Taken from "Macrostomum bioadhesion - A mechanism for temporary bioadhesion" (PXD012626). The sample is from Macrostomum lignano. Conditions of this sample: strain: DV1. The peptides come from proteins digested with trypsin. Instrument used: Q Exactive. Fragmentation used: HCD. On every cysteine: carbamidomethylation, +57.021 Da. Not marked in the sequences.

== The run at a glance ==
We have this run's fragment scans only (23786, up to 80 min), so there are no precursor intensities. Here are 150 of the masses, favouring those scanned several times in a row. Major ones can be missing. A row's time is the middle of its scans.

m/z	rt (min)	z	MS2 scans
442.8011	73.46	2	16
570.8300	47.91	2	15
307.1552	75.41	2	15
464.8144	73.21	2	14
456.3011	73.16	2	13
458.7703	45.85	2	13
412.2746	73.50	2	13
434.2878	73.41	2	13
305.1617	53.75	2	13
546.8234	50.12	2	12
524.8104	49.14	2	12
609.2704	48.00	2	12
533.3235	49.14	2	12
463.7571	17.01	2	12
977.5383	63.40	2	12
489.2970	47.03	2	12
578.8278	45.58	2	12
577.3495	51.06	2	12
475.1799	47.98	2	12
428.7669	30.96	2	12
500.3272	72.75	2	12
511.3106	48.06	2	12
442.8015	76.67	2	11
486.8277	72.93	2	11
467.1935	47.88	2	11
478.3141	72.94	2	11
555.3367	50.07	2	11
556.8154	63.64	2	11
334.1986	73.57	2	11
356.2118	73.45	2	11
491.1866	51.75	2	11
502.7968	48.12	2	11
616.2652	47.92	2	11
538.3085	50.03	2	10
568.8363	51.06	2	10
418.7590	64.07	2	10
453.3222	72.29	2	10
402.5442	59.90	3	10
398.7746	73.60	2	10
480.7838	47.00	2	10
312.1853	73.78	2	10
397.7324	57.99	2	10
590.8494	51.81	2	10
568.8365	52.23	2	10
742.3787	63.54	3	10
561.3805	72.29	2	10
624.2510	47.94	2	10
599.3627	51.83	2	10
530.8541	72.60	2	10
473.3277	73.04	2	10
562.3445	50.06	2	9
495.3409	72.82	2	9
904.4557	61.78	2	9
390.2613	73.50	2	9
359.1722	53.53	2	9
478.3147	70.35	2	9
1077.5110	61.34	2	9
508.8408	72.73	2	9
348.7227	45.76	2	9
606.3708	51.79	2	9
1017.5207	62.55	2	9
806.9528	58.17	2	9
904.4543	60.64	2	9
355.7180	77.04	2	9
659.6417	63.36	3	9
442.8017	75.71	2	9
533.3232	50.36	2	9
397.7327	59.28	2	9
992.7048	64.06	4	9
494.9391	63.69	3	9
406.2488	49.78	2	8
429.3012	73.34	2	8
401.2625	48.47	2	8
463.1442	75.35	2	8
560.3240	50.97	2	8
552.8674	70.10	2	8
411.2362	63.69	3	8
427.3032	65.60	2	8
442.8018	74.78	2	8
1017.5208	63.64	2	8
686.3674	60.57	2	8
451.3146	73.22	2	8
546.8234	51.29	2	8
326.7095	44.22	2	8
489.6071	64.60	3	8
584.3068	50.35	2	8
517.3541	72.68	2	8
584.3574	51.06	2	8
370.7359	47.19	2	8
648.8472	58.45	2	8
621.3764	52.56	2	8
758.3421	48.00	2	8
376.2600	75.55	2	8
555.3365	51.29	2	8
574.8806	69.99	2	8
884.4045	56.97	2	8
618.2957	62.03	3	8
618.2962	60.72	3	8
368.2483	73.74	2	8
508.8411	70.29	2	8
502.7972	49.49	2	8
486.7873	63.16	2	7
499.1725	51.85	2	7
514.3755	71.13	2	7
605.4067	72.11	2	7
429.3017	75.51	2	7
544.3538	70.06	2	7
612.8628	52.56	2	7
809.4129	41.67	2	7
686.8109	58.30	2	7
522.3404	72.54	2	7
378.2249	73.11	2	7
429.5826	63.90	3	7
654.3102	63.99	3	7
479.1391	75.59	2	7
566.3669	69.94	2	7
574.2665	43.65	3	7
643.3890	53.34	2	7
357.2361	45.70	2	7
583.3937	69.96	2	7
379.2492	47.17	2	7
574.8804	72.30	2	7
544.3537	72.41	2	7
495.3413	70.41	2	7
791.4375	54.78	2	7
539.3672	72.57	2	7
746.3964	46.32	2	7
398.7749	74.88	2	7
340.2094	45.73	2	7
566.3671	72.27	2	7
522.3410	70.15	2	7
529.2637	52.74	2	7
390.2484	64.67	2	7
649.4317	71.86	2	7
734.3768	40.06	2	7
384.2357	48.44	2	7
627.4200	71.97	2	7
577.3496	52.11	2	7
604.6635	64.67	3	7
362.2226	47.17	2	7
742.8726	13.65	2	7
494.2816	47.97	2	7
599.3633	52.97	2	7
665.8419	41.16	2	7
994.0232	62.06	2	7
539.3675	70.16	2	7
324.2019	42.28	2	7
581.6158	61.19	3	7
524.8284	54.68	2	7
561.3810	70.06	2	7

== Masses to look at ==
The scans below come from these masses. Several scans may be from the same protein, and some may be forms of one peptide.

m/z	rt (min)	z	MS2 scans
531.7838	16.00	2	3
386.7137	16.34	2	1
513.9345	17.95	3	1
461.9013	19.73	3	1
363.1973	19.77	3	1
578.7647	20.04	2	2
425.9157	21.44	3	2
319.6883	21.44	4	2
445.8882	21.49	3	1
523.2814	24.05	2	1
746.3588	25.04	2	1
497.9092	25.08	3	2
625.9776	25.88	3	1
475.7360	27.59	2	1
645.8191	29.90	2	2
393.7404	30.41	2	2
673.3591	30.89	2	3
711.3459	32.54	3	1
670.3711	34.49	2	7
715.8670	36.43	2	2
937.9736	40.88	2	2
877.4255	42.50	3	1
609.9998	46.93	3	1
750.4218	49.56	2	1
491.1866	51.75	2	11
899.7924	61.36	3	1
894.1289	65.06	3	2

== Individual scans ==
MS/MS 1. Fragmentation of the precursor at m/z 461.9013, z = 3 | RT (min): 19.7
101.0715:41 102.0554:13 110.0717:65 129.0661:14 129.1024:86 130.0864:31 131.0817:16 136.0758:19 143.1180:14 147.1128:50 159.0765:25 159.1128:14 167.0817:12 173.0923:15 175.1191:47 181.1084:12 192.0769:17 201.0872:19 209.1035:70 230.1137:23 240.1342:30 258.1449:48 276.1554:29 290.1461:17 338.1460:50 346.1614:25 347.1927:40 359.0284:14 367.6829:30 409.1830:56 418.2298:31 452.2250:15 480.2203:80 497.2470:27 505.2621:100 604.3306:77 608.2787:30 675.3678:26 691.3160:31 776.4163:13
Best match: AHEAAQTAVSAAEK
ID confidence: 0.99
Could also be: nothing close
Source protein: Paramyosin (A0A1I8H9N2)
Labelled peaks: y1 (147.11), y2 (276.16), y3 (347.19), y4 (418.23), y5 (505.26), y6 (604.33), y7 (675.37), y8 (776.42), b2 (209.10), b3 (338.15), b4 (409.18), b5 (480.22), b6 (608.28), y1-H2O (129.10), y1-NH3 (130.09), y2-H2O (258.14), b7-H2O (691.32), b7-H2O++ (346.16), a2 (181.11), a5 (452.23), internal-SA-CO (131.08), internal-SA (159.08), internal-TA (173.09), internal-EA (201.09), internal-QT (230.11), immonium Q (101.07), immonium E (102.06), immonium H (110.07)

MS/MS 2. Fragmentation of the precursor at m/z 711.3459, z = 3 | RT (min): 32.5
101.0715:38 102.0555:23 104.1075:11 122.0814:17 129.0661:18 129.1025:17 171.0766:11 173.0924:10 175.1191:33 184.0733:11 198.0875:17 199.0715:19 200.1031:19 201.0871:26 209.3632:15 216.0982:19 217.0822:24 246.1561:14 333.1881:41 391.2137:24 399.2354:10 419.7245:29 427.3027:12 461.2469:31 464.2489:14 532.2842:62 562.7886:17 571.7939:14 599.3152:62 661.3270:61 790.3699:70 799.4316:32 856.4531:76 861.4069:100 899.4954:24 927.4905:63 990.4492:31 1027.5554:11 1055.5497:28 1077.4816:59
Best match: RLEAELSGAQSEAEEAQSAR
ID confidence: 0.99
Could also be: nothing close
Source protein: Paramyosin (A0A1I8H9N2)
Labelled peaks: y1 (175.12), y2 (246.16), y3 (333.19), y4 (461.25), y5 (532.28), y6 (661.33), y7 (790.37), y8 (861.41), y9 (990.45), y10 (1077.48), b3 (399.24), b5 (599.32), b7 (799.43), b8 (856.45), b9 (927.49), b9++ (464.25), b10 (1055.55), b11++ (571.79), b7-H2O++ (391.21), b8-H2O++ (419.72), b11-H2O++ (562.79), a9 (899.50), a10 (1027.56), internal-GA (129.07), internal-EA-CO (173.09), internal-QS-H2O (198.09), internal-SE-H2O (199.07), internal-AQ (200.10), internal-EA (201.09), internal-QS (216.10), internal-SE (217.08), immonium Q (101.07), immonium E (102.06)

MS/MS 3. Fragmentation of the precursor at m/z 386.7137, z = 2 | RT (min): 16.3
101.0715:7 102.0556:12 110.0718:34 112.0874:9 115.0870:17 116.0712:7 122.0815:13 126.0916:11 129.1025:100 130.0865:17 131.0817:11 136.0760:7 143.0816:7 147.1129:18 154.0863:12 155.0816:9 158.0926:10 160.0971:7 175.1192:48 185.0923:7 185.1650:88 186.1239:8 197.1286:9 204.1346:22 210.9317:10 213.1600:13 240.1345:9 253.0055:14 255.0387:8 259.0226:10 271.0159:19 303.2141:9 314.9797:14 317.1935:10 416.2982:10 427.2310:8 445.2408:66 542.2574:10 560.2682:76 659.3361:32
Best match: IVDGPSGK
ID confidence: 0.99
Could also be: nothing close
Source protein: Uncharacterized protein (BOX15_Mlig029440g2, A0A267F303)
Labelled peaks: y1 (147.11), y2 (204.13), y5 (445.24), y6 (560.27), y7 (659.34), b2 (213.16), y1-H2O (129.10), y1-NH3 (130.09), y2-H2O (186.12), y5-H2O (427.23), y6-H2O (542.26), a2 (185.17), internal-GP (155.08), internal-PS (185.09)

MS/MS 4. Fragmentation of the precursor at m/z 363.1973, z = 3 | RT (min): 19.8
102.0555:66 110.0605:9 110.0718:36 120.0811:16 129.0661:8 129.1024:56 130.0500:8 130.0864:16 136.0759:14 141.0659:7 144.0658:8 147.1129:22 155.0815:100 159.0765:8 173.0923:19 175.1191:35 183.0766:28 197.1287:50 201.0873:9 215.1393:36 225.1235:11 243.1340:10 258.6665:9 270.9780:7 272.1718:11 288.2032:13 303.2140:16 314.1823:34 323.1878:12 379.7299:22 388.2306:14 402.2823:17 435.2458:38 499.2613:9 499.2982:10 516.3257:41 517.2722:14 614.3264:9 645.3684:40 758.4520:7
Best match: EAELENVRK
ID confidence: 0.99
Could also be: nothing close
Source protein: Paramyosin (A0A1I8H9N2)
Labelled peaks: y1 (147.11), y2 (303.21), y3 (402.28), y4 (516.33), y4++ (258.67), y5 (645.37), y5++ (323.19), y6 (758.45), y6++ (379.73), b2 (201.09), y1-H2O (129.10), y1-NH3 (130.09), y4-NH3 (499.30), y5-H2O++ (314.18), y7-H2O++ (435.25), b2-H2O (183.08), a1 (102.06), a2 (173.09), internal-EL-CO (215.14), internal-EL-H2O (225.12), internal-EL (243.13), internal-ENVR (499.26)

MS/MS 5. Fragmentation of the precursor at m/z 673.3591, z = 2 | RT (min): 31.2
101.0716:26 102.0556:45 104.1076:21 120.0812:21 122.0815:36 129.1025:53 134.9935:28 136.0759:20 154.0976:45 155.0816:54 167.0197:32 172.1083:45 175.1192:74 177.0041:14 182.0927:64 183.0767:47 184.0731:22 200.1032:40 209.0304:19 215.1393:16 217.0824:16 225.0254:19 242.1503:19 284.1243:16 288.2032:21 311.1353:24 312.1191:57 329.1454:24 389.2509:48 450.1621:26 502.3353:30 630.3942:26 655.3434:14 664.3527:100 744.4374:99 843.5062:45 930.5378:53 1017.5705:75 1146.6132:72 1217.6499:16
Best match: QAESSVNQLTIR
ID confidence: 0.99
Could also be: nothing close
Source protein: Paramyosin (A0A1I8H9N2)
Labelled peaks: y1 (175.12), y2 (288.20), y3 (389.25), y4 (502.34), y5 (630.39), y6 (744.44), y7 (843.51), y8 (930.54), y9 (1017.57), y10 (1146.61), y11 (1217.65), b2 (200.10), b3 (329.15), b2-H2O (182.09), b2-NH3 (183.08), b3-H2O (311.14), b3-NH3 (312.12), a1 (101.07), a2 (172.11), parent-H2O++ (664.35), internal-LT (215.14), internal-ES (217.08), internal-QL (242.15), immonium E (102.06)

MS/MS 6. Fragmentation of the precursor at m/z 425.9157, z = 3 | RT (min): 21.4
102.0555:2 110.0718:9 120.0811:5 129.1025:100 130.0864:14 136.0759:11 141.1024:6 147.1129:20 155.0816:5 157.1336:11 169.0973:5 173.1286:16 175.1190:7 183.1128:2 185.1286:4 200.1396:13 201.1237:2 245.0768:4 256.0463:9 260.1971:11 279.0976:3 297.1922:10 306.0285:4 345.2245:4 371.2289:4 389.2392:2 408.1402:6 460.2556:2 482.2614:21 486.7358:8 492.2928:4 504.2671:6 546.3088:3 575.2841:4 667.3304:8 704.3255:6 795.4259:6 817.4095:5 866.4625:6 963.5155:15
Best match: LAKPAKYDEIK
ID confidence: 0.99
Could also be: nothing close
Source protein: Uncharacterized protein (BOX15_Mlig029440g2, A0A267F303)
Labelled peaks: y1 (147.11), y2 (260.20), y3 (389.24), y4 (504.27), y5 (667.33), y6 (795.43), y7 (866.46), y8 (963.52), y8++ (482.26), y9++ (546.31), b2 (185.13), y1-H2O (129.10), y1-NH3 (130.09), y3-H2O (371.23), a2 (157.13), internal-AKP (297.19), internal-YDE (408.14), internal-PAKY (460.26), internal-PAKYD (575.28), internal-PAKYDE (704.33), immonium E (102.06), immonium Y (136.08)

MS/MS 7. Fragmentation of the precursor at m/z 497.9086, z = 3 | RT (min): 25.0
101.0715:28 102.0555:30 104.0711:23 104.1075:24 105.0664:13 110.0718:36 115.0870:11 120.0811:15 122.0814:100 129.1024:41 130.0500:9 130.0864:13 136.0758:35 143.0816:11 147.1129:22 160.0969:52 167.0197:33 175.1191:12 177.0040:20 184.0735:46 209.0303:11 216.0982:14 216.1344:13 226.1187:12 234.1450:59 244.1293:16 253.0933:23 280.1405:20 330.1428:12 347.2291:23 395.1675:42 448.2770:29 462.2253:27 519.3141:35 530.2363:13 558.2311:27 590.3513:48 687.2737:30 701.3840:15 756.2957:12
Best match: AAHDYESQAATLSK
ID confidence: 0.99
Could also be: nothing close
Source protein: Paramyosin (A0A1I8H9N2)
Labelled peaks: y1 (147.11), y2 (234.15), y3 (347.23), y4 (448.28), y5 (519.31), y6 (590.35), b2 (143.08), b3 (280.14), b4 (395.17), b5 (558.23), b6 (687.27), y1-H2O (129.10), y1-NH3 (130.09), y2-H2O (216.13), y7-NH3 (701.38), b7-H2O (756.30), a2 (115.09), a5 (530.24), internal-SQ (216.10), internal-AAT-H2O (226.12), internal-AAT (244.13), internal-HD (253.09), immonium Q (101.07), immonium E (102.06), immonium H (110.07), immonium Y (136.08)

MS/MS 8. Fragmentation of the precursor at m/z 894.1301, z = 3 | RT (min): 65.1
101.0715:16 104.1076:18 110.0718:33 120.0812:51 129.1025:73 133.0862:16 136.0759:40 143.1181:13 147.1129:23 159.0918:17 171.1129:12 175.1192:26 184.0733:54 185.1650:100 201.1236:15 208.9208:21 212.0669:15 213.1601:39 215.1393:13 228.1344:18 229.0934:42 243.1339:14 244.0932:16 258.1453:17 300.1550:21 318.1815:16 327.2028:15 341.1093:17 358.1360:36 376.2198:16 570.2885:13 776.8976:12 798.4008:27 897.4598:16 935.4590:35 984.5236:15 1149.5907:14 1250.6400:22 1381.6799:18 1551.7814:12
Best match: VINNEFGILEGLMTTIHSYTATQK
ID confidence: 0.99
Could also be: nothing close
Source protein: Uncharacterized protein (BOX15_Mlig029440g2, A0A267F303)
Labelled peaks: y1 (147.11), y3 (376.22), y7 (798.40), y8 (935.46), y10 (1149.59), y11 (1250.64), y12 (1381.68), y14 (1551.78), y16++ (897.46), b2 (213.16), b3 (327.20), b5 (570.29), y1-H2O (129.10), y2-NH3 (258.15), a2 (185.17), internal-GI-CO (143.12), internal-GI (171.11), internal-TI (215.14), internal-IN (228.13), internal-NN (229.09), internal-LE (243.13), internal-NE (244.09), internal-LEG (300.16), internal-FGI (318.18), internal-NNE (358.14), immonium Q (101.07), immonium H (110.07), immonium F (120.08), immonium Y (136.08)

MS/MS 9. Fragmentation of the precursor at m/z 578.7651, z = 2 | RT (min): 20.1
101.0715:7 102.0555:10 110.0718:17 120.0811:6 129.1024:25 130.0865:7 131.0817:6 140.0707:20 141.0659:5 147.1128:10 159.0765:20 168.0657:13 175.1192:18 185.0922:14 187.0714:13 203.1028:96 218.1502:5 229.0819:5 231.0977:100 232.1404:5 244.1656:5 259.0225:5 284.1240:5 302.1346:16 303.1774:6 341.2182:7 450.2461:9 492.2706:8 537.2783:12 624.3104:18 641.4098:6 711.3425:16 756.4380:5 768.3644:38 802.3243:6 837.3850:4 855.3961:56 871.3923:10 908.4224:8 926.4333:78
Best match: TEASGSSSFAGR
ID confidence: 0.99
Could also be: nothing close
Source protein: Paramyosin (A0A1I8H9N2)
Labelled peaks: y1 (175.12), y2 (232.14), y3 (303.18), y4 (450.25), y5 (537.28), y6 (624.31), y7 (711.34), y8 (768.36), y9 (855.40), y10 (926.43), b2 (231.10), b3 (302.13), y9-H2O (837.39), y10-H2O (908.42), b3-H2O (284.12), a2 (203.10), internal-AS-CO (131.08), internal-AS-H2O (141.07), internal-AS (159.08), immonium E (102.06), immonium F (120.08)

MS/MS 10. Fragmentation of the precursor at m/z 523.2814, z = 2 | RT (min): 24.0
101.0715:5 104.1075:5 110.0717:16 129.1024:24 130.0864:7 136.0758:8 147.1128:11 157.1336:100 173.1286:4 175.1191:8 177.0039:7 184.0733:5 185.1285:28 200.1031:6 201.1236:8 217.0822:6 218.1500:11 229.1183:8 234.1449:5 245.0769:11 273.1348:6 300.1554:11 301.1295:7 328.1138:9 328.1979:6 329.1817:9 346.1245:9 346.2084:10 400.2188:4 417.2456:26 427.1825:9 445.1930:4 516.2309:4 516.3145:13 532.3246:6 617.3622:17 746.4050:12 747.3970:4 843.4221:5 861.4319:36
Best match: ALDETVAQAK
ID confidence: 0.99
Could also be: nothing close
Source protein: UspA domain-containing protein (BOX15_Mlig026401g4, A0A267DXQ3)
Labelled peaks: y1 (147.11), y2 (218.15), y3 (346.21), y4 (417.25), y5 (516.31), y6 (617.36), y7 (746.41), y8 (861.43), b2 (185.13), b3 (300.16), y1-H2O (129.10), y1-NH3 (130.09), y2-NH3 (201.12), y3-H2O (328.20), y3-NH3 (329.18), y4-NH3 (400.22), y8-H2O (843.42), a2 (157.13), internal-AQ (200.10), internal-DE-CO (217.08), internal-LD (229.12), internal-DE (245.08), internal-DET-H2O (328.11), internal-DET (346.12), internal-DETV (445.19), immonium Q (101.07)

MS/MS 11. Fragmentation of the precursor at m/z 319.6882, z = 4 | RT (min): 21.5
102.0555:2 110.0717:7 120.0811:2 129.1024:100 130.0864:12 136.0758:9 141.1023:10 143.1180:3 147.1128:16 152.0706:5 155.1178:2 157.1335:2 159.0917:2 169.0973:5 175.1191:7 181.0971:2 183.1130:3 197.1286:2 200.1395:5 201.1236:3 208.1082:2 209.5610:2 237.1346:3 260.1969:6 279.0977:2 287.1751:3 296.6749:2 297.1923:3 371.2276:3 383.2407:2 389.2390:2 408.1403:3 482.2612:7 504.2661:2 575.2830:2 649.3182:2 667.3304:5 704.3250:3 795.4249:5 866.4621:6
Same neutral mass as scan 6, at another charge and at about the same time. The peaks in common include that scan's y1, y2, y3, y4, y5, y6, y7 and y8++.
Best match: LAKPAKYDEIK
ID confidence: 0.99
Could also be: nothing close
Source protein: Uncharacterized protein (BOX15_Mlig029440g2, A0A267F303)
Labelled peaks: y1 (147.11), y2 (260.20), y3 (389.24), y4 (504.27), y5 (667.33), y6 (795.42), y7 (866.46), y8++ (482.26), y1-H2O (129.10), y1-NH3 (130.09), y3-H2O (371.23), y5-H2O (649.32), b4-NH3++ (197.13), a2 (157.13), internal-AKP (297.19), internal-YDE (408.14), internal-PAKYD (575.28), internal-PAKYDE (704.33), immonium E (102.06), immonium Y (136.08)

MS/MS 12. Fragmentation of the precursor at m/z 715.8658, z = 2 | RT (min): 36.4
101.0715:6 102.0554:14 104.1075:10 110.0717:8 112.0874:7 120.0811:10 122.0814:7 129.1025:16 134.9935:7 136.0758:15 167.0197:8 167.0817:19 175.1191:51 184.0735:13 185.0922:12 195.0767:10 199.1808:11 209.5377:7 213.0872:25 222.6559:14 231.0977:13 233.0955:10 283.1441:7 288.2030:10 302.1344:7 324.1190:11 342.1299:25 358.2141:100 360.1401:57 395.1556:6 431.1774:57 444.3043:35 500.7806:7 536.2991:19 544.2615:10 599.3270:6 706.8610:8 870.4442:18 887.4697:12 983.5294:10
Best match: [+42.0106]-STEAIGDVGDIRR
ID confidence: 0.99
Could also be: nothing close
Source protein: UspA domain-containing protein (BOX15_Mlig026401g4, A0A267DXQ3)
Labelled peaks: y1 (175.12), y3 (444.30), y6++ (358.21), y8 (887.47), y9++ (500.78), y10++ (536.30), b2 (231.10), b3 (360.14), b4 (431.18), b5 (544.26), y5-NH3 (599.33), y8-NH3 (870.44), y9-NH3 (983.53), b2-H2O (213.09), b3-H2O (342.13), a1 (102.06), parent-H2O++ (706.86), internal-TEA (302.13), immonium R-NH3 (112.09)

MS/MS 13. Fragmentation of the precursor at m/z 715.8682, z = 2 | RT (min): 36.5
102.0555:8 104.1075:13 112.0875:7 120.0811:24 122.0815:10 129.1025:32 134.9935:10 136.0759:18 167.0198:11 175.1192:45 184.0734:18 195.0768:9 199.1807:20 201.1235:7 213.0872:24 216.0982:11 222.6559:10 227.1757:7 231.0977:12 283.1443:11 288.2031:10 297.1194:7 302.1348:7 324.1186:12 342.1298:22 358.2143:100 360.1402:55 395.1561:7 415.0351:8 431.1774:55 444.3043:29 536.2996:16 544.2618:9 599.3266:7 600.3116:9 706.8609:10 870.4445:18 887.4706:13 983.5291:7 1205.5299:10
Same precursor as scan 12 and at about the same time. The peaks in common include scan 12's b3, b4, b5, y1, y3, y6++, y8 and y10++.
Best match: [+42.0106]-STEAIGDVGDIRR
ID confidence: 0.98
Could also be: nothing close
Source protein: UspA domain-containing protein (BOX15_Mlig026401g4, A0A267DXQ3)
Labelled peaks: y1 (175.12), y3 (444.30), y6++ (358.21), y8 (887.47), y10++ (536.30), b2 (231.10), b3 (360.14), b4 (431.18), b5 (544.26), y5-NH3 (599.33), y8-NH3 (870.44), y9-NH3 (983.53), b2-H2O (213.09), b3-H2O (342.13), a1 (102.06), parent-H2O++ (706.86), internal-TEA (302.13), immonium R-NH3 (112.09)

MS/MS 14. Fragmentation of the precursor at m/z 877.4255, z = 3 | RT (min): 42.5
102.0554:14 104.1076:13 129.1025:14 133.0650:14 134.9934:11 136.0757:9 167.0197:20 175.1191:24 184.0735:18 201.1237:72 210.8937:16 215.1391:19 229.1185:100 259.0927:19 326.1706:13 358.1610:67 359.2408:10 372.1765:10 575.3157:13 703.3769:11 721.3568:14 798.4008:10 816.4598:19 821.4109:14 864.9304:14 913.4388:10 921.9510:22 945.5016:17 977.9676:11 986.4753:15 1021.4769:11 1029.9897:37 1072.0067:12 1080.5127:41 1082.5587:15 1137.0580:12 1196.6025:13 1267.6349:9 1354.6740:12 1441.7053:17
Best match: VEELTSENSSLSSANHELQSELAR
ID confidence: 0.99
Could also be: nothing close
Source protein: Paramyosin (A0A1I8H9N2)
Labelled peaks: y1 (175.12), y3 (359.24), y5 (575.32), y6 (703.38), y7 (816.46), y8 (945.50), y9 (1082.56), y10 (1196.60), y11 (1267.63), y12 (1354.67), y13 (1441.71), y13++ (721.36), y15++ (821.41), y16++ (864.93), y17++ (921.95), y18++ (986.48), y19++ (1029.99), y20++ (1080.51), y21++ (1137.06), b2 (229.12), b3 (358.16), y17-NH3++ (913.44), y18-NH3++ (977.97), y19-NH3++ (1021.48), a2 (201.12), internal-LT (215.14), internal-EE (259.09), internal-EEL (372.18), immonium E (102.06)

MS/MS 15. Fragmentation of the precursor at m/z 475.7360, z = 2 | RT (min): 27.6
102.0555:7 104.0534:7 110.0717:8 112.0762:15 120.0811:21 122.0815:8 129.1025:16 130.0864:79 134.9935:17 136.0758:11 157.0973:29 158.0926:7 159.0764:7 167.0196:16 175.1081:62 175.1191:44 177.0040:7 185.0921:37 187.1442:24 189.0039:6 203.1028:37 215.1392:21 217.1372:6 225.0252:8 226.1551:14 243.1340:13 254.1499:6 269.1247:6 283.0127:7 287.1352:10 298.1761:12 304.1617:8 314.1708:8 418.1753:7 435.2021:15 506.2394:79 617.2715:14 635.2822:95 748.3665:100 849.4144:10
Best match: TTLEAMER
ID confidence: 0.99
Could also be: nothing close
Source protein: Paramyosin (A0A1I8H9N2)
Labelled peaks: y1 (175.12), y2 (304.16), y3 (435.20), y4 (506.24), y5 (635.28), y6 (748.37), y7 (849.41), b2 (203.10), y1-NH3 (158.09), y2-NH3 (287.14), y3-NH3 (418.18), y5-H2O (617.27), b2-H2O (185.09), b3-H2O (298.18), a2 (175.11), internal-TL-CO (187.14), internal-TL (215.14), internal-LE (243.13), internal-LEA (314.17), immonium E (102.06), immonium M (104.05)

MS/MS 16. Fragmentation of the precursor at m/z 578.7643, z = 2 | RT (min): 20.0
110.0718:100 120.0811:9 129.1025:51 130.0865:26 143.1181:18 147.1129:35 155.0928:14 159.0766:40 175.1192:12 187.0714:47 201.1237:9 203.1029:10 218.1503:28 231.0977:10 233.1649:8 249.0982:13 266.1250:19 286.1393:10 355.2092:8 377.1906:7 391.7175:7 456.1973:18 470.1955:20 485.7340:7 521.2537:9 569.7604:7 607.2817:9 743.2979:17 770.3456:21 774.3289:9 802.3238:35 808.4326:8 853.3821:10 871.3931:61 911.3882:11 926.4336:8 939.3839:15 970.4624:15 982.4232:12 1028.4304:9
Best match: TEASGSSSFAGR
ID confidence: 0.45
Could also be: QRCFMESAK (confidence 0.05); anything else (confidence 0.50)
Source protein: Paramyosin (A0A1I8H9N2), if the peptide is right
Labelled peaks for the leading candidate: y1 (175.12), y10 (926.43), b2 (231.10), b11 (982.42), y6-NH3 (607.28), a2 (203.10), parent-H2O++ (569.76), immonium F (120.08)

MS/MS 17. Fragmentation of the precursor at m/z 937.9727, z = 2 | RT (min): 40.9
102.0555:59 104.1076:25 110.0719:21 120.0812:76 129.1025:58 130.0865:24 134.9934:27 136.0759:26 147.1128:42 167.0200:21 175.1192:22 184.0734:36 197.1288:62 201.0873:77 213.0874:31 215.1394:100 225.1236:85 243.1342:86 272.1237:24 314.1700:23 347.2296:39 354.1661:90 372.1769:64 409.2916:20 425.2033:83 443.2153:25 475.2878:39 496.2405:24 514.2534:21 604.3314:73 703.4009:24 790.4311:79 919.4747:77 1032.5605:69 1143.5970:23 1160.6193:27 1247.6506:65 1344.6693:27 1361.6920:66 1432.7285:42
Best match: ELEAANSQLESVEQTVK
ID confidence: 0.99
Could also be: nothing close
Source protein: Paramyosin (A0A1I8H9N2)
Labelled peaks: y1 (147.11), y3 (347.23), y4 (475.29), y5 (604.33), y6 (703.40), y7 (790.43), y8 (919.47), y9 (1032.56), y10 (1160.62), y11 (1247.65), y12 (1361.69), y13 (1432.73), b2 (243.13), b3 (372.18), b4 (443.22), b5 (514.25), y1-H2O (129.10), y1-NH3 (130.09), y10-NH3 (1143.60), y12-NH3 (1344.67), b2-H2O (225.12), b3-H2O (354.17), b4-H2O (425.20), b5-H2O (496.24), a1 (102.06), a2 (215.14), internal-EA (201.09), internal-EAA (272.12), internal-LEA (314.17)

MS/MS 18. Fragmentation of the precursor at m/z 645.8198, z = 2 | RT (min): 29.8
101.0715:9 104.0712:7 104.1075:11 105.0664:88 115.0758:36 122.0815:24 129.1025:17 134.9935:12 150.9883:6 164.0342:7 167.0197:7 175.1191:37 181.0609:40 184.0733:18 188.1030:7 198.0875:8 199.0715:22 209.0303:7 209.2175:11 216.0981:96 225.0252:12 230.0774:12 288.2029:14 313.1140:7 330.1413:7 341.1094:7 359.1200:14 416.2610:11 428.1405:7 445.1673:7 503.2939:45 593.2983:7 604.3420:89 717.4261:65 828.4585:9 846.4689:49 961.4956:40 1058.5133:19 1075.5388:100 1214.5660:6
Best match: SQNDELTSQLR
ID confidence: 0.99
Could also be: nothing close
Source protein: Paramyosin (A0A1I8H9N2)
Labelled peaks: y1 (175.12), y2 (288.20), y3 (416.26), y4 (503.29), y5 (604.34), y6 (717.43), y7 (846.47), y8 (961.50), y9 (1075.54), b2 (216.10), b3 (330.14), b4 (445.17), y7-H2O (828.46), y9-NH3 (1058.51), y10-H2O++ (593.30), b2-H2O (198.09), b2-NH3 (199.07), b3-NH3 (313.11), b4-NH3 (428.14), a2 (188.10), internal-ND (230.08), internal-NDE-H2O (341.11), internal-NDE (359.12), immonium Q (101.07)

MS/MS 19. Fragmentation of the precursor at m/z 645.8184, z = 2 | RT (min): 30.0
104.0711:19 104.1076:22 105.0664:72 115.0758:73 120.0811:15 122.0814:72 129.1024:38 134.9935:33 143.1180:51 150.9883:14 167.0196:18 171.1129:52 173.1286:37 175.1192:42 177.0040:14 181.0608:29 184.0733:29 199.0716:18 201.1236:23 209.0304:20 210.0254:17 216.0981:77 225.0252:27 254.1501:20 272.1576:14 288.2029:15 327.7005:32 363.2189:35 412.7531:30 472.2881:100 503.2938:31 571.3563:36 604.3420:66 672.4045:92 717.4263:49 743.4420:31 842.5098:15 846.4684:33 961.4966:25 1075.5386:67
The same precursor as scan 18 and at about the same time. The peaks in common include that scan's y1, y2, y4, y5, y6, y7, y8 and y9.
Best match: SQNDELTSQLR
ID confidence: 0.99
Could also be: nothing close
Source protein: Paramyosin (A0A1I8H9N2)
Labelled peaks: y1 (175.12), y2 (288.20), y4 (503.29), y5 (604.34), y6 (717.43), y7 (846.47), y8 (961.50), y9 (1075.54), b2 (216.10), b2-NH3 (199.07)

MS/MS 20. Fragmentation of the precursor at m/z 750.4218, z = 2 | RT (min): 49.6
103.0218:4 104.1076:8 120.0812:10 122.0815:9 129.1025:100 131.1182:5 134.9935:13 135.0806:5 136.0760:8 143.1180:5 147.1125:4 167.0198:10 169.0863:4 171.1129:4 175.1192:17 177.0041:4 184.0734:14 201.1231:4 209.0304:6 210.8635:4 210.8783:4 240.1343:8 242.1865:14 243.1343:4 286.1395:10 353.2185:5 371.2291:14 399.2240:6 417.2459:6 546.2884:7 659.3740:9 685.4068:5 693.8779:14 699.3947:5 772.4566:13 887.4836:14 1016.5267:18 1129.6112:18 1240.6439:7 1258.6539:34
Best match: IKELEDLLEIER
ID confidence: 0.99
Could also be: nothing close
Source protein: Paramyosin (A0A1I8H9N2)
Labelled peaks: y1 (175.12), y3 (417.25), y4 (546.29), y5 (659.37), y6 (772.46), y7 (887.48), y8 (1016.53), y9 (1129.61), y10 (1258.65), y11++ (693.88), b2 (242.19), b3 (371.23), y10-H2O (1240.64), b3-H2O (353.22), internal-EL (243.13)

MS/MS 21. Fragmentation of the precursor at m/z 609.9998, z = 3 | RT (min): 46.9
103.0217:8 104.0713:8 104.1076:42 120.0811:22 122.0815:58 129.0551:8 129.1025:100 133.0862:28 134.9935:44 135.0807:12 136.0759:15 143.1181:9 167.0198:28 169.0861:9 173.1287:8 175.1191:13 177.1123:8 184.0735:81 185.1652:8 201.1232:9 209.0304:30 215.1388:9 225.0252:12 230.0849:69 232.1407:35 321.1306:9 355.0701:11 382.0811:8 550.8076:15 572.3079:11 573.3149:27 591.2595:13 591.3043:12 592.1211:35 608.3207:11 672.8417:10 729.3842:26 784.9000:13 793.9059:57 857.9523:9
Best match: IKELEDLLEIERDGR
ID confidence: 0.99
Could also be: nothing close
Source protein: Paramyosin (A0A1I8H9N2)
Labelled peaks: y1 (175.12), y2 (232.14), y9++ (550.81), y10++ (608.32), y11++ (672.84), y12++ (729.38), y13++ (793.91), y14++ (857.95), y14+++ (572.31), y13-H2O++ (784.90), b3-H2O++ (177.11)

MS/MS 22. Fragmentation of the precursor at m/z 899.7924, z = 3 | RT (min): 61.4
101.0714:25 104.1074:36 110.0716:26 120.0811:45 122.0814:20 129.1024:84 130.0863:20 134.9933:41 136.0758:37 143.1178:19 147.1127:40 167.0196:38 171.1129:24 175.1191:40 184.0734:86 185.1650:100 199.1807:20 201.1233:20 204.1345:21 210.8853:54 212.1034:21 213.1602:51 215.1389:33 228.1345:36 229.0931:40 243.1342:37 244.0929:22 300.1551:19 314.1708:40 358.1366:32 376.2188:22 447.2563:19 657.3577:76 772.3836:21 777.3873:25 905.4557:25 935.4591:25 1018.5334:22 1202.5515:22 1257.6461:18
Best match: VINNEFGILEGLM[+15.9949]TTIHSYTATQK isolated at M+1
ID confidence: 0.80
Could also be: VINN[+0.9840]EFGILEGLM[+15.9949]TTIHSYTATQK (confidence 0.05); anything else (confidence 0.15)
Source protein: Uncharacterized protein (BOX15_Mlig029440g2, A0A267F303)
Labelled peaks for the leading candidate: y1 (147.11), y3 (376.22), y4 (447.26), y8 (935.46), y16++ (905.46), b2 (213.16), y1-H2O (129.10), y1-NH3 (130.09), a2 (185.17), internal-LEG (300.16), internal-NNE (358.14), immonium Q (101.07), immonium H (110.07), immonium F (120.08), immonium Y (136.08)

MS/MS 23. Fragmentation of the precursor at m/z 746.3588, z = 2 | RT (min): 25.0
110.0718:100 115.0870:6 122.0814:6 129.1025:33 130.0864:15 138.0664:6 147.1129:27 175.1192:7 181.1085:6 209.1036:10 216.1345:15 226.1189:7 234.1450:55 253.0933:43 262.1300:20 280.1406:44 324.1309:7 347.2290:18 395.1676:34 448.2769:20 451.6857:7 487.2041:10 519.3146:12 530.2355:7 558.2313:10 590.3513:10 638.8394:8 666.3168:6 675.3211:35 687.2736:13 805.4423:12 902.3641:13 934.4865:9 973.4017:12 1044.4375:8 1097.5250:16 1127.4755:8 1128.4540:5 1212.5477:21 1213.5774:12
The same neutral mass as scan 7, at another charge and at about the same time. The peaks in common include scan 7's b5, b6, y1, y2, y3, y4, y5 and y6.
Best match: AAHDYESQAATLSK
ID confidence: 0.99
Could also be: nothing close
Source protein: Paramyosin (A0A1I8H9N2)
Labelled peaks: y1 (147.11), y2 (234.15), y3 (347.23), y4 (448.28), y5 (519.31), y6 (590.35), y8 (805.44), y9 (934.49), y12++ (675.32), b3 (280.14), b4 (395.17), b5 (558.23), b6 (687.27), b8 (902.36), b8++ (451.69), b9 (973.40), b9++ (487.20), b10 (1044.44), y1-H2O (129.10), y1-NH3 (130.09), y2-H2O (216.13), y12-H2O++ (666.32), b3-H2O (262.13), b11-H2O (1127.48), b11-NH3 (1128.45), a2 (115.09), a5 (530.24), internal-AH-CO (181.11), internal-AH (209.10), internal-HD (253.09), internal-AHD (324.13), immonium H (110.07)

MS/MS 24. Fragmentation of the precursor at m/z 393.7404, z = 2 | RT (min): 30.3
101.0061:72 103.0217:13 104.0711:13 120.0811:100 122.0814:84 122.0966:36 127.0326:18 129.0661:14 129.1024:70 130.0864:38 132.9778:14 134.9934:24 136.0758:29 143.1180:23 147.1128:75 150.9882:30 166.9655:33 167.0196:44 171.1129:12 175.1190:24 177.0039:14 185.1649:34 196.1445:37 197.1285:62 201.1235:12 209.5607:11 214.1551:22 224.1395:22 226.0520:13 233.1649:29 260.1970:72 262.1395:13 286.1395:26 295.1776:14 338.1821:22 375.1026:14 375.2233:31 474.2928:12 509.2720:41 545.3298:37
Best match: QLAVDIK
ID confidence: 0.99
Could also be: nothing close
Source protein: UspA domain-containing protein (BOX15_Mlig026401g4, A0A267DXQ3)
Labelled peaks: y1 (147.11), y2 (260.20), y3 (375.22), y4 (474.29), y5 (545.33), y1-H2O (129.10), y1-NH3 (130.09), b2-H2O (224.14), b3-H2O (295.18), b5-H2O (509.27), a2 (214.16), internal-AVD (286.14)

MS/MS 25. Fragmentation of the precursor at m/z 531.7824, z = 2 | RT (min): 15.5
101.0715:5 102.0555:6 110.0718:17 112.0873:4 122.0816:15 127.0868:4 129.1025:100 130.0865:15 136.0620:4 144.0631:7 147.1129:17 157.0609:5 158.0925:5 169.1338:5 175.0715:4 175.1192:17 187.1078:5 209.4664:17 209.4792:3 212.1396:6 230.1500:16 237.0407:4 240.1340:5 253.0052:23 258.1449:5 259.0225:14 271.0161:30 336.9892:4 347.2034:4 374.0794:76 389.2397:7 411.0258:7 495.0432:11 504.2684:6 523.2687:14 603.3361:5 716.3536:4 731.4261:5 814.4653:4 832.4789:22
Best match: RLTESEATR
ID confidence: 0.30
Could also be: anything else (confidence 0.70)
Source protein: Paramyosin (A0A1I8H9N2), if the peptide is right
Labelled peaks: y1 (175.12), y3 (347.20), b6 (716.35), y1-NH3 (158.09), parent-NH3++ (523.27), immonium E (102.06), immonium R-NH3 (112.09)

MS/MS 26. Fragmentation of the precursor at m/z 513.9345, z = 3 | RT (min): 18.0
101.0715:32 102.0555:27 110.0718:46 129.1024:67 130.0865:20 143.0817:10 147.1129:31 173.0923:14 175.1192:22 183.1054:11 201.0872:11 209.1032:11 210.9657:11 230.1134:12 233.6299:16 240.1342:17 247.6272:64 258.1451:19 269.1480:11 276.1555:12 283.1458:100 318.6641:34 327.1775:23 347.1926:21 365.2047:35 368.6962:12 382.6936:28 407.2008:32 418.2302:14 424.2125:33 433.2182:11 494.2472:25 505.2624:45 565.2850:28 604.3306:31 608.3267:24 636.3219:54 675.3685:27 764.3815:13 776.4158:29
Compared with scan 1, the neutral mass is about 156.10 Da heavier. Shared peaks include scan 1's y1, y2, y3, y4, y5, y6, y7 and y8. Shifted by that mass: scan 1's b2 to 365.20 (b3 here), b3 to 494.25 (b4 here), b4 to 565.29 (b5 here), b5 to 636.32 (b6 here), b6 to 764.38 (b7 here).
Best match: RAHEAAQTAVSAAEK
ID confidence: 0.99
Could also be: nothing close
Source protein: Paramyosin (A0A1I8H9N2)
Labelled peaks: y1 (147.11), y2 (276.16), y3 (347.19), y4 (418.23), y5 (505.26), y6 (604.33), y7 (675.37), y8 (776.42), b3 (365.20), b3++ (183.11), b4 (494.25), b4++ (247.63), b5 (565.29), b5++ (283.15), b6 (636.32), b6++ (318.66), b7 (764.38), b7++ (382.69), b8++ (433.22), y1-H2O (129.10), y1-NH3 (130.09), y2-H2O (258.15), b8-H2O++ (424.21), a6 (608.33), internal-AA (143.08), internal-TA (173.09), internal-EA (201.09), internal-AH (209.10), internal-QT (230.11), immonium Q (101.07), immonium E (102.06), immonium H (110.07)

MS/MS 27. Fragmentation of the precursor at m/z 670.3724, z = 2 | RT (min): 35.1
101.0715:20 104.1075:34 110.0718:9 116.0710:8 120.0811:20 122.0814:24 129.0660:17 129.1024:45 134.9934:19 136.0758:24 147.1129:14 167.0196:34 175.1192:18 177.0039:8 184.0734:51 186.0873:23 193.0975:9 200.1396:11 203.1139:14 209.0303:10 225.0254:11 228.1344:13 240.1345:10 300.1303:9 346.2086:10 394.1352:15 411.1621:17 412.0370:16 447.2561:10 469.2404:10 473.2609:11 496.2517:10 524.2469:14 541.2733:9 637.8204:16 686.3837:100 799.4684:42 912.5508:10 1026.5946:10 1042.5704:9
Best match: GAGQNIIPAATGAAK
ID confidence: 0.99
Could also be: nothing close
Source protein: Uncharacterized protein (BOX15_Mlig029440g2, A0A267F303)
Labelled peaks: y1 (147.11), y4 (346.21), y5 (447.26), y8 (686.38), y9 (799.47), y10 (912.55), y11 (1026.59), b2 (129.07), b3 (186.09), b6 (541.27), y1-H2O (129.10), y2-H2O (200.14), b5-NH3 (411.16), b6-NH3 (524.25), a2 (101.07), internal-PAA (240.13), internal-GQN (300.13), internal-PAATGA (469.24)

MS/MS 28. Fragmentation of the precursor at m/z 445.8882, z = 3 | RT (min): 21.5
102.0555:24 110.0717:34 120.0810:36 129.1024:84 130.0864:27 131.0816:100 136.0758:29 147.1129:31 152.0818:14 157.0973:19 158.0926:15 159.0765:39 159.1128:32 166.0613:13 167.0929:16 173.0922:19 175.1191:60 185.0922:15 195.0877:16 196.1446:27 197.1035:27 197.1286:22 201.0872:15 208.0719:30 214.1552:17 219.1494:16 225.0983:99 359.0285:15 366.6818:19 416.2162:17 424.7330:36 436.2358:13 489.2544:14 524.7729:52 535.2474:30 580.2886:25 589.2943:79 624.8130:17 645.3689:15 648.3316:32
Best match: SAEAELRETSSR
ID confidence: 0.99
Could also be: nothing close
Source protein: Paramyosin (A0A1I8H9N2)
Labelled peaks: y1 (175.12), y7++ (424.73), y8++ (489.25), y9++ (524.77), y10++ (589.29), y11++ (624.81), b2 (159.08), y1-NH3 (158.09), y7-NH3++ (416.22), y10-H2O++ (580.29), a2 (131.08), immonium E (102.06)

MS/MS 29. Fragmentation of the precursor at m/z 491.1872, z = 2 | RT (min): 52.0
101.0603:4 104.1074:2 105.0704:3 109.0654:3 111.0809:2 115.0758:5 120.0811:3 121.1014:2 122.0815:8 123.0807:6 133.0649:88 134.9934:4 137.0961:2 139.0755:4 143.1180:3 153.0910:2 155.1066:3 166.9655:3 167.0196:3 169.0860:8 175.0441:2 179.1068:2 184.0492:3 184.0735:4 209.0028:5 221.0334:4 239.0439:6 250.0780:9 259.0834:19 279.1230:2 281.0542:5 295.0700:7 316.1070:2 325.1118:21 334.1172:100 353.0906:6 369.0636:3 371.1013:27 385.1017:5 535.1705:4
Best match: no peptide assigned

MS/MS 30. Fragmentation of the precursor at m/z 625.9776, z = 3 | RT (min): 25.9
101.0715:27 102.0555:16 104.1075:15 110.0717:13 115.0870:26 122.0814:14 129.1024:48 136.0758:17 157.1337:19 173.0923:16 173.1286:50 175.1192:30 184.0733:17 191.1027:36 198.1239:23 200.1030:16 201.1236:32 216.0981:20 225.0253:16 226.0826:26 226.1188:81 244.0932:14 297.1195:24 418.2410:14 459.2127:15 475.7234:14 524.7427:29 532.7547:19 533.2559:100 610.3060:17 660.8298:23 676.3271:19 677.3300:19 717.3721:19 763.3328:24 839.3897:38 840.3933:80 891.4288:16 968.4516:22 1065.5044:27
Best match: ENAQLTSQLKDANSSNR
ID confidence: 0.90
Could also be: nothing close
Source protein: Paramyosin (A0A1I8H9N2)
Labelled peaks: y1 (175.12), y7 (763.33), y8 (891.43), y11++ (610.31), y12++ (660.83), y13++ (717.37), b2 (244.09), b2-H2O (226.08), b3-H2O (297.12), a1 (102.06), a2 (216.10), immonium Q (101.07)

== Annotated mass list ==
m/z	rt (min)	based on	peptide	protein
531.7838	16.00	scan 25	RLTESEATR (only a guess)	Paramyosin (A0A1I8H9N2), if the peptide is right
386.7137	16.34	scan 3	IVDGPSGK	Uncharacterized protein (A0A267F303)
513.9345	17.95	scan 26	RAHEAAQTAVSAAEK	Paramyosin (A0A1I8H9N2)
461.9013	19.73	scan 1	AHEAAQTAVSAAEK	Paramyosin (A0A1I8H9N2)
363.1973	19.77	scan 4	EAELENVRK	Paramyosin (A0A1I8H9N2)
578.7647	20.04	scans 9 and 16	TEASGSSSFAGR	Paramyosin (A0A1I8H9N2)
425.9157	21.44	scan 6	LAKPAKYDEIK	Uncharacterized protein (A0A267F303)
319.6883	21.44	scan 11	LAKPAKYDEIK	Uncharacterized protein (A0A267F303)
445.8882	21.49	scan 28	SAEAELRETSSR	Paramyosin (A0A1I8H9N2)
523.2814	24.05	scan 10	ALDETVAQAK	UspA domain-containing protein (A0A267DXQ3)
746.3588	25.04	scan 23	AAHDYESQAATLSK	Paramyosin (A0A1I8H9N2)
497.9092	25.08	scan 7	AAHDYESQAATLSK	Paramyosin (A0A1I8H9N2)
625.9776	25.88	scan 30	ENAQLTSQLKDANSSNR	Paramyosin (A0A1I8H9N2)
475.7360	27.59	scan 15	TTLEAMER	Paramyosin (A0A1I8H9N2)
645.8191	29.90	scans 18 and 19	SQNDELTSQLR	Paramyosin (A0A1I8H9N2)
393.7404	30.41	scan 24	QLAVDIK	UspA domain-containing protein (A0A267DXQ3)
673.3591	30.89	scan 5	QAESSVNQLTIR	Paramyosin (A0A1I8H9N2)
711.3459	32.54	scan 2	RLEAELSGAQSEAEEAQSAR	Paramyosin (A0A1I8H9N2)
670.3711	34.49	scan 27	GAGQNIIPAATGAAK	Uncharacterized protein (A0A267F303)
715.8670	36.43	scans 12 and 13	[+42.0106]-STEAIGDVGDIRR	UspA domain-containing protein (A0A267DXQ3)
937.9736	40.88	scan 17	ELEAANSQLESVEQTVK	Paramyosin (A0A1I8H9N2)
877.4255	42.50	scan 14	VEELTSENSSLSSANHELQSELAR	Paramyosin (A0A1I8H9N2)
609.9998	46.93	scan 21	IKELEDLLEIERDGR	Paramyosin (A0A1I8H9N2)
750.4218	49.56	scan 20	IKELEDLLEIER	Paramyosin (A0A1I8H9N2)
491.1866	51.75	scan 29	not assigned	-
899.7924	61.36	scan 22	VINNEFGILEGLM[+15.9949]TTIHSYTATQK isolated at M+1 (uncertain)	Uncharacterized protein (A0A267F303)
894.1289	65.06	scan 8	VINNEFGILEGLMTTIHSYTATQK	Uncharacterized protein (A0A267F303)

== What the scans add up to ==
- Scans 1, 2, 4, 5, 7, 9, 14, 15, 17, 18, 19, 20, 21, 23, 26, 28 and 30: 15 peptides of Paramyosin (A0A1I8H9N2). These scans cover residues 1163-1174, 1192-1206, 1254-1270, 1338-1348, 1367-1380, 1525-1560, 1578-1594, 1657-1665, 1740-1754, 1768-1775, 1779-1790 and 1807-1826 of its 2028 residues. Scans 16 and 25 may belong here too.
- Scans 3, 6, 8, 11, 22 and 27: 4 peptides of Uncharacterized protein (BOX15_Mlig029440g2, A0A267F303). These scans cover residues 163-194, 201-215 and 249-259 of its 337 residues.
- Scans 10, 12, 13 and 24: 3 peptides of UspA domain-containing protein (BOX15_Mlig026401g4, A0A267DXQ3). These scans cover residues 5-17 and 75-91 of its 172 residues.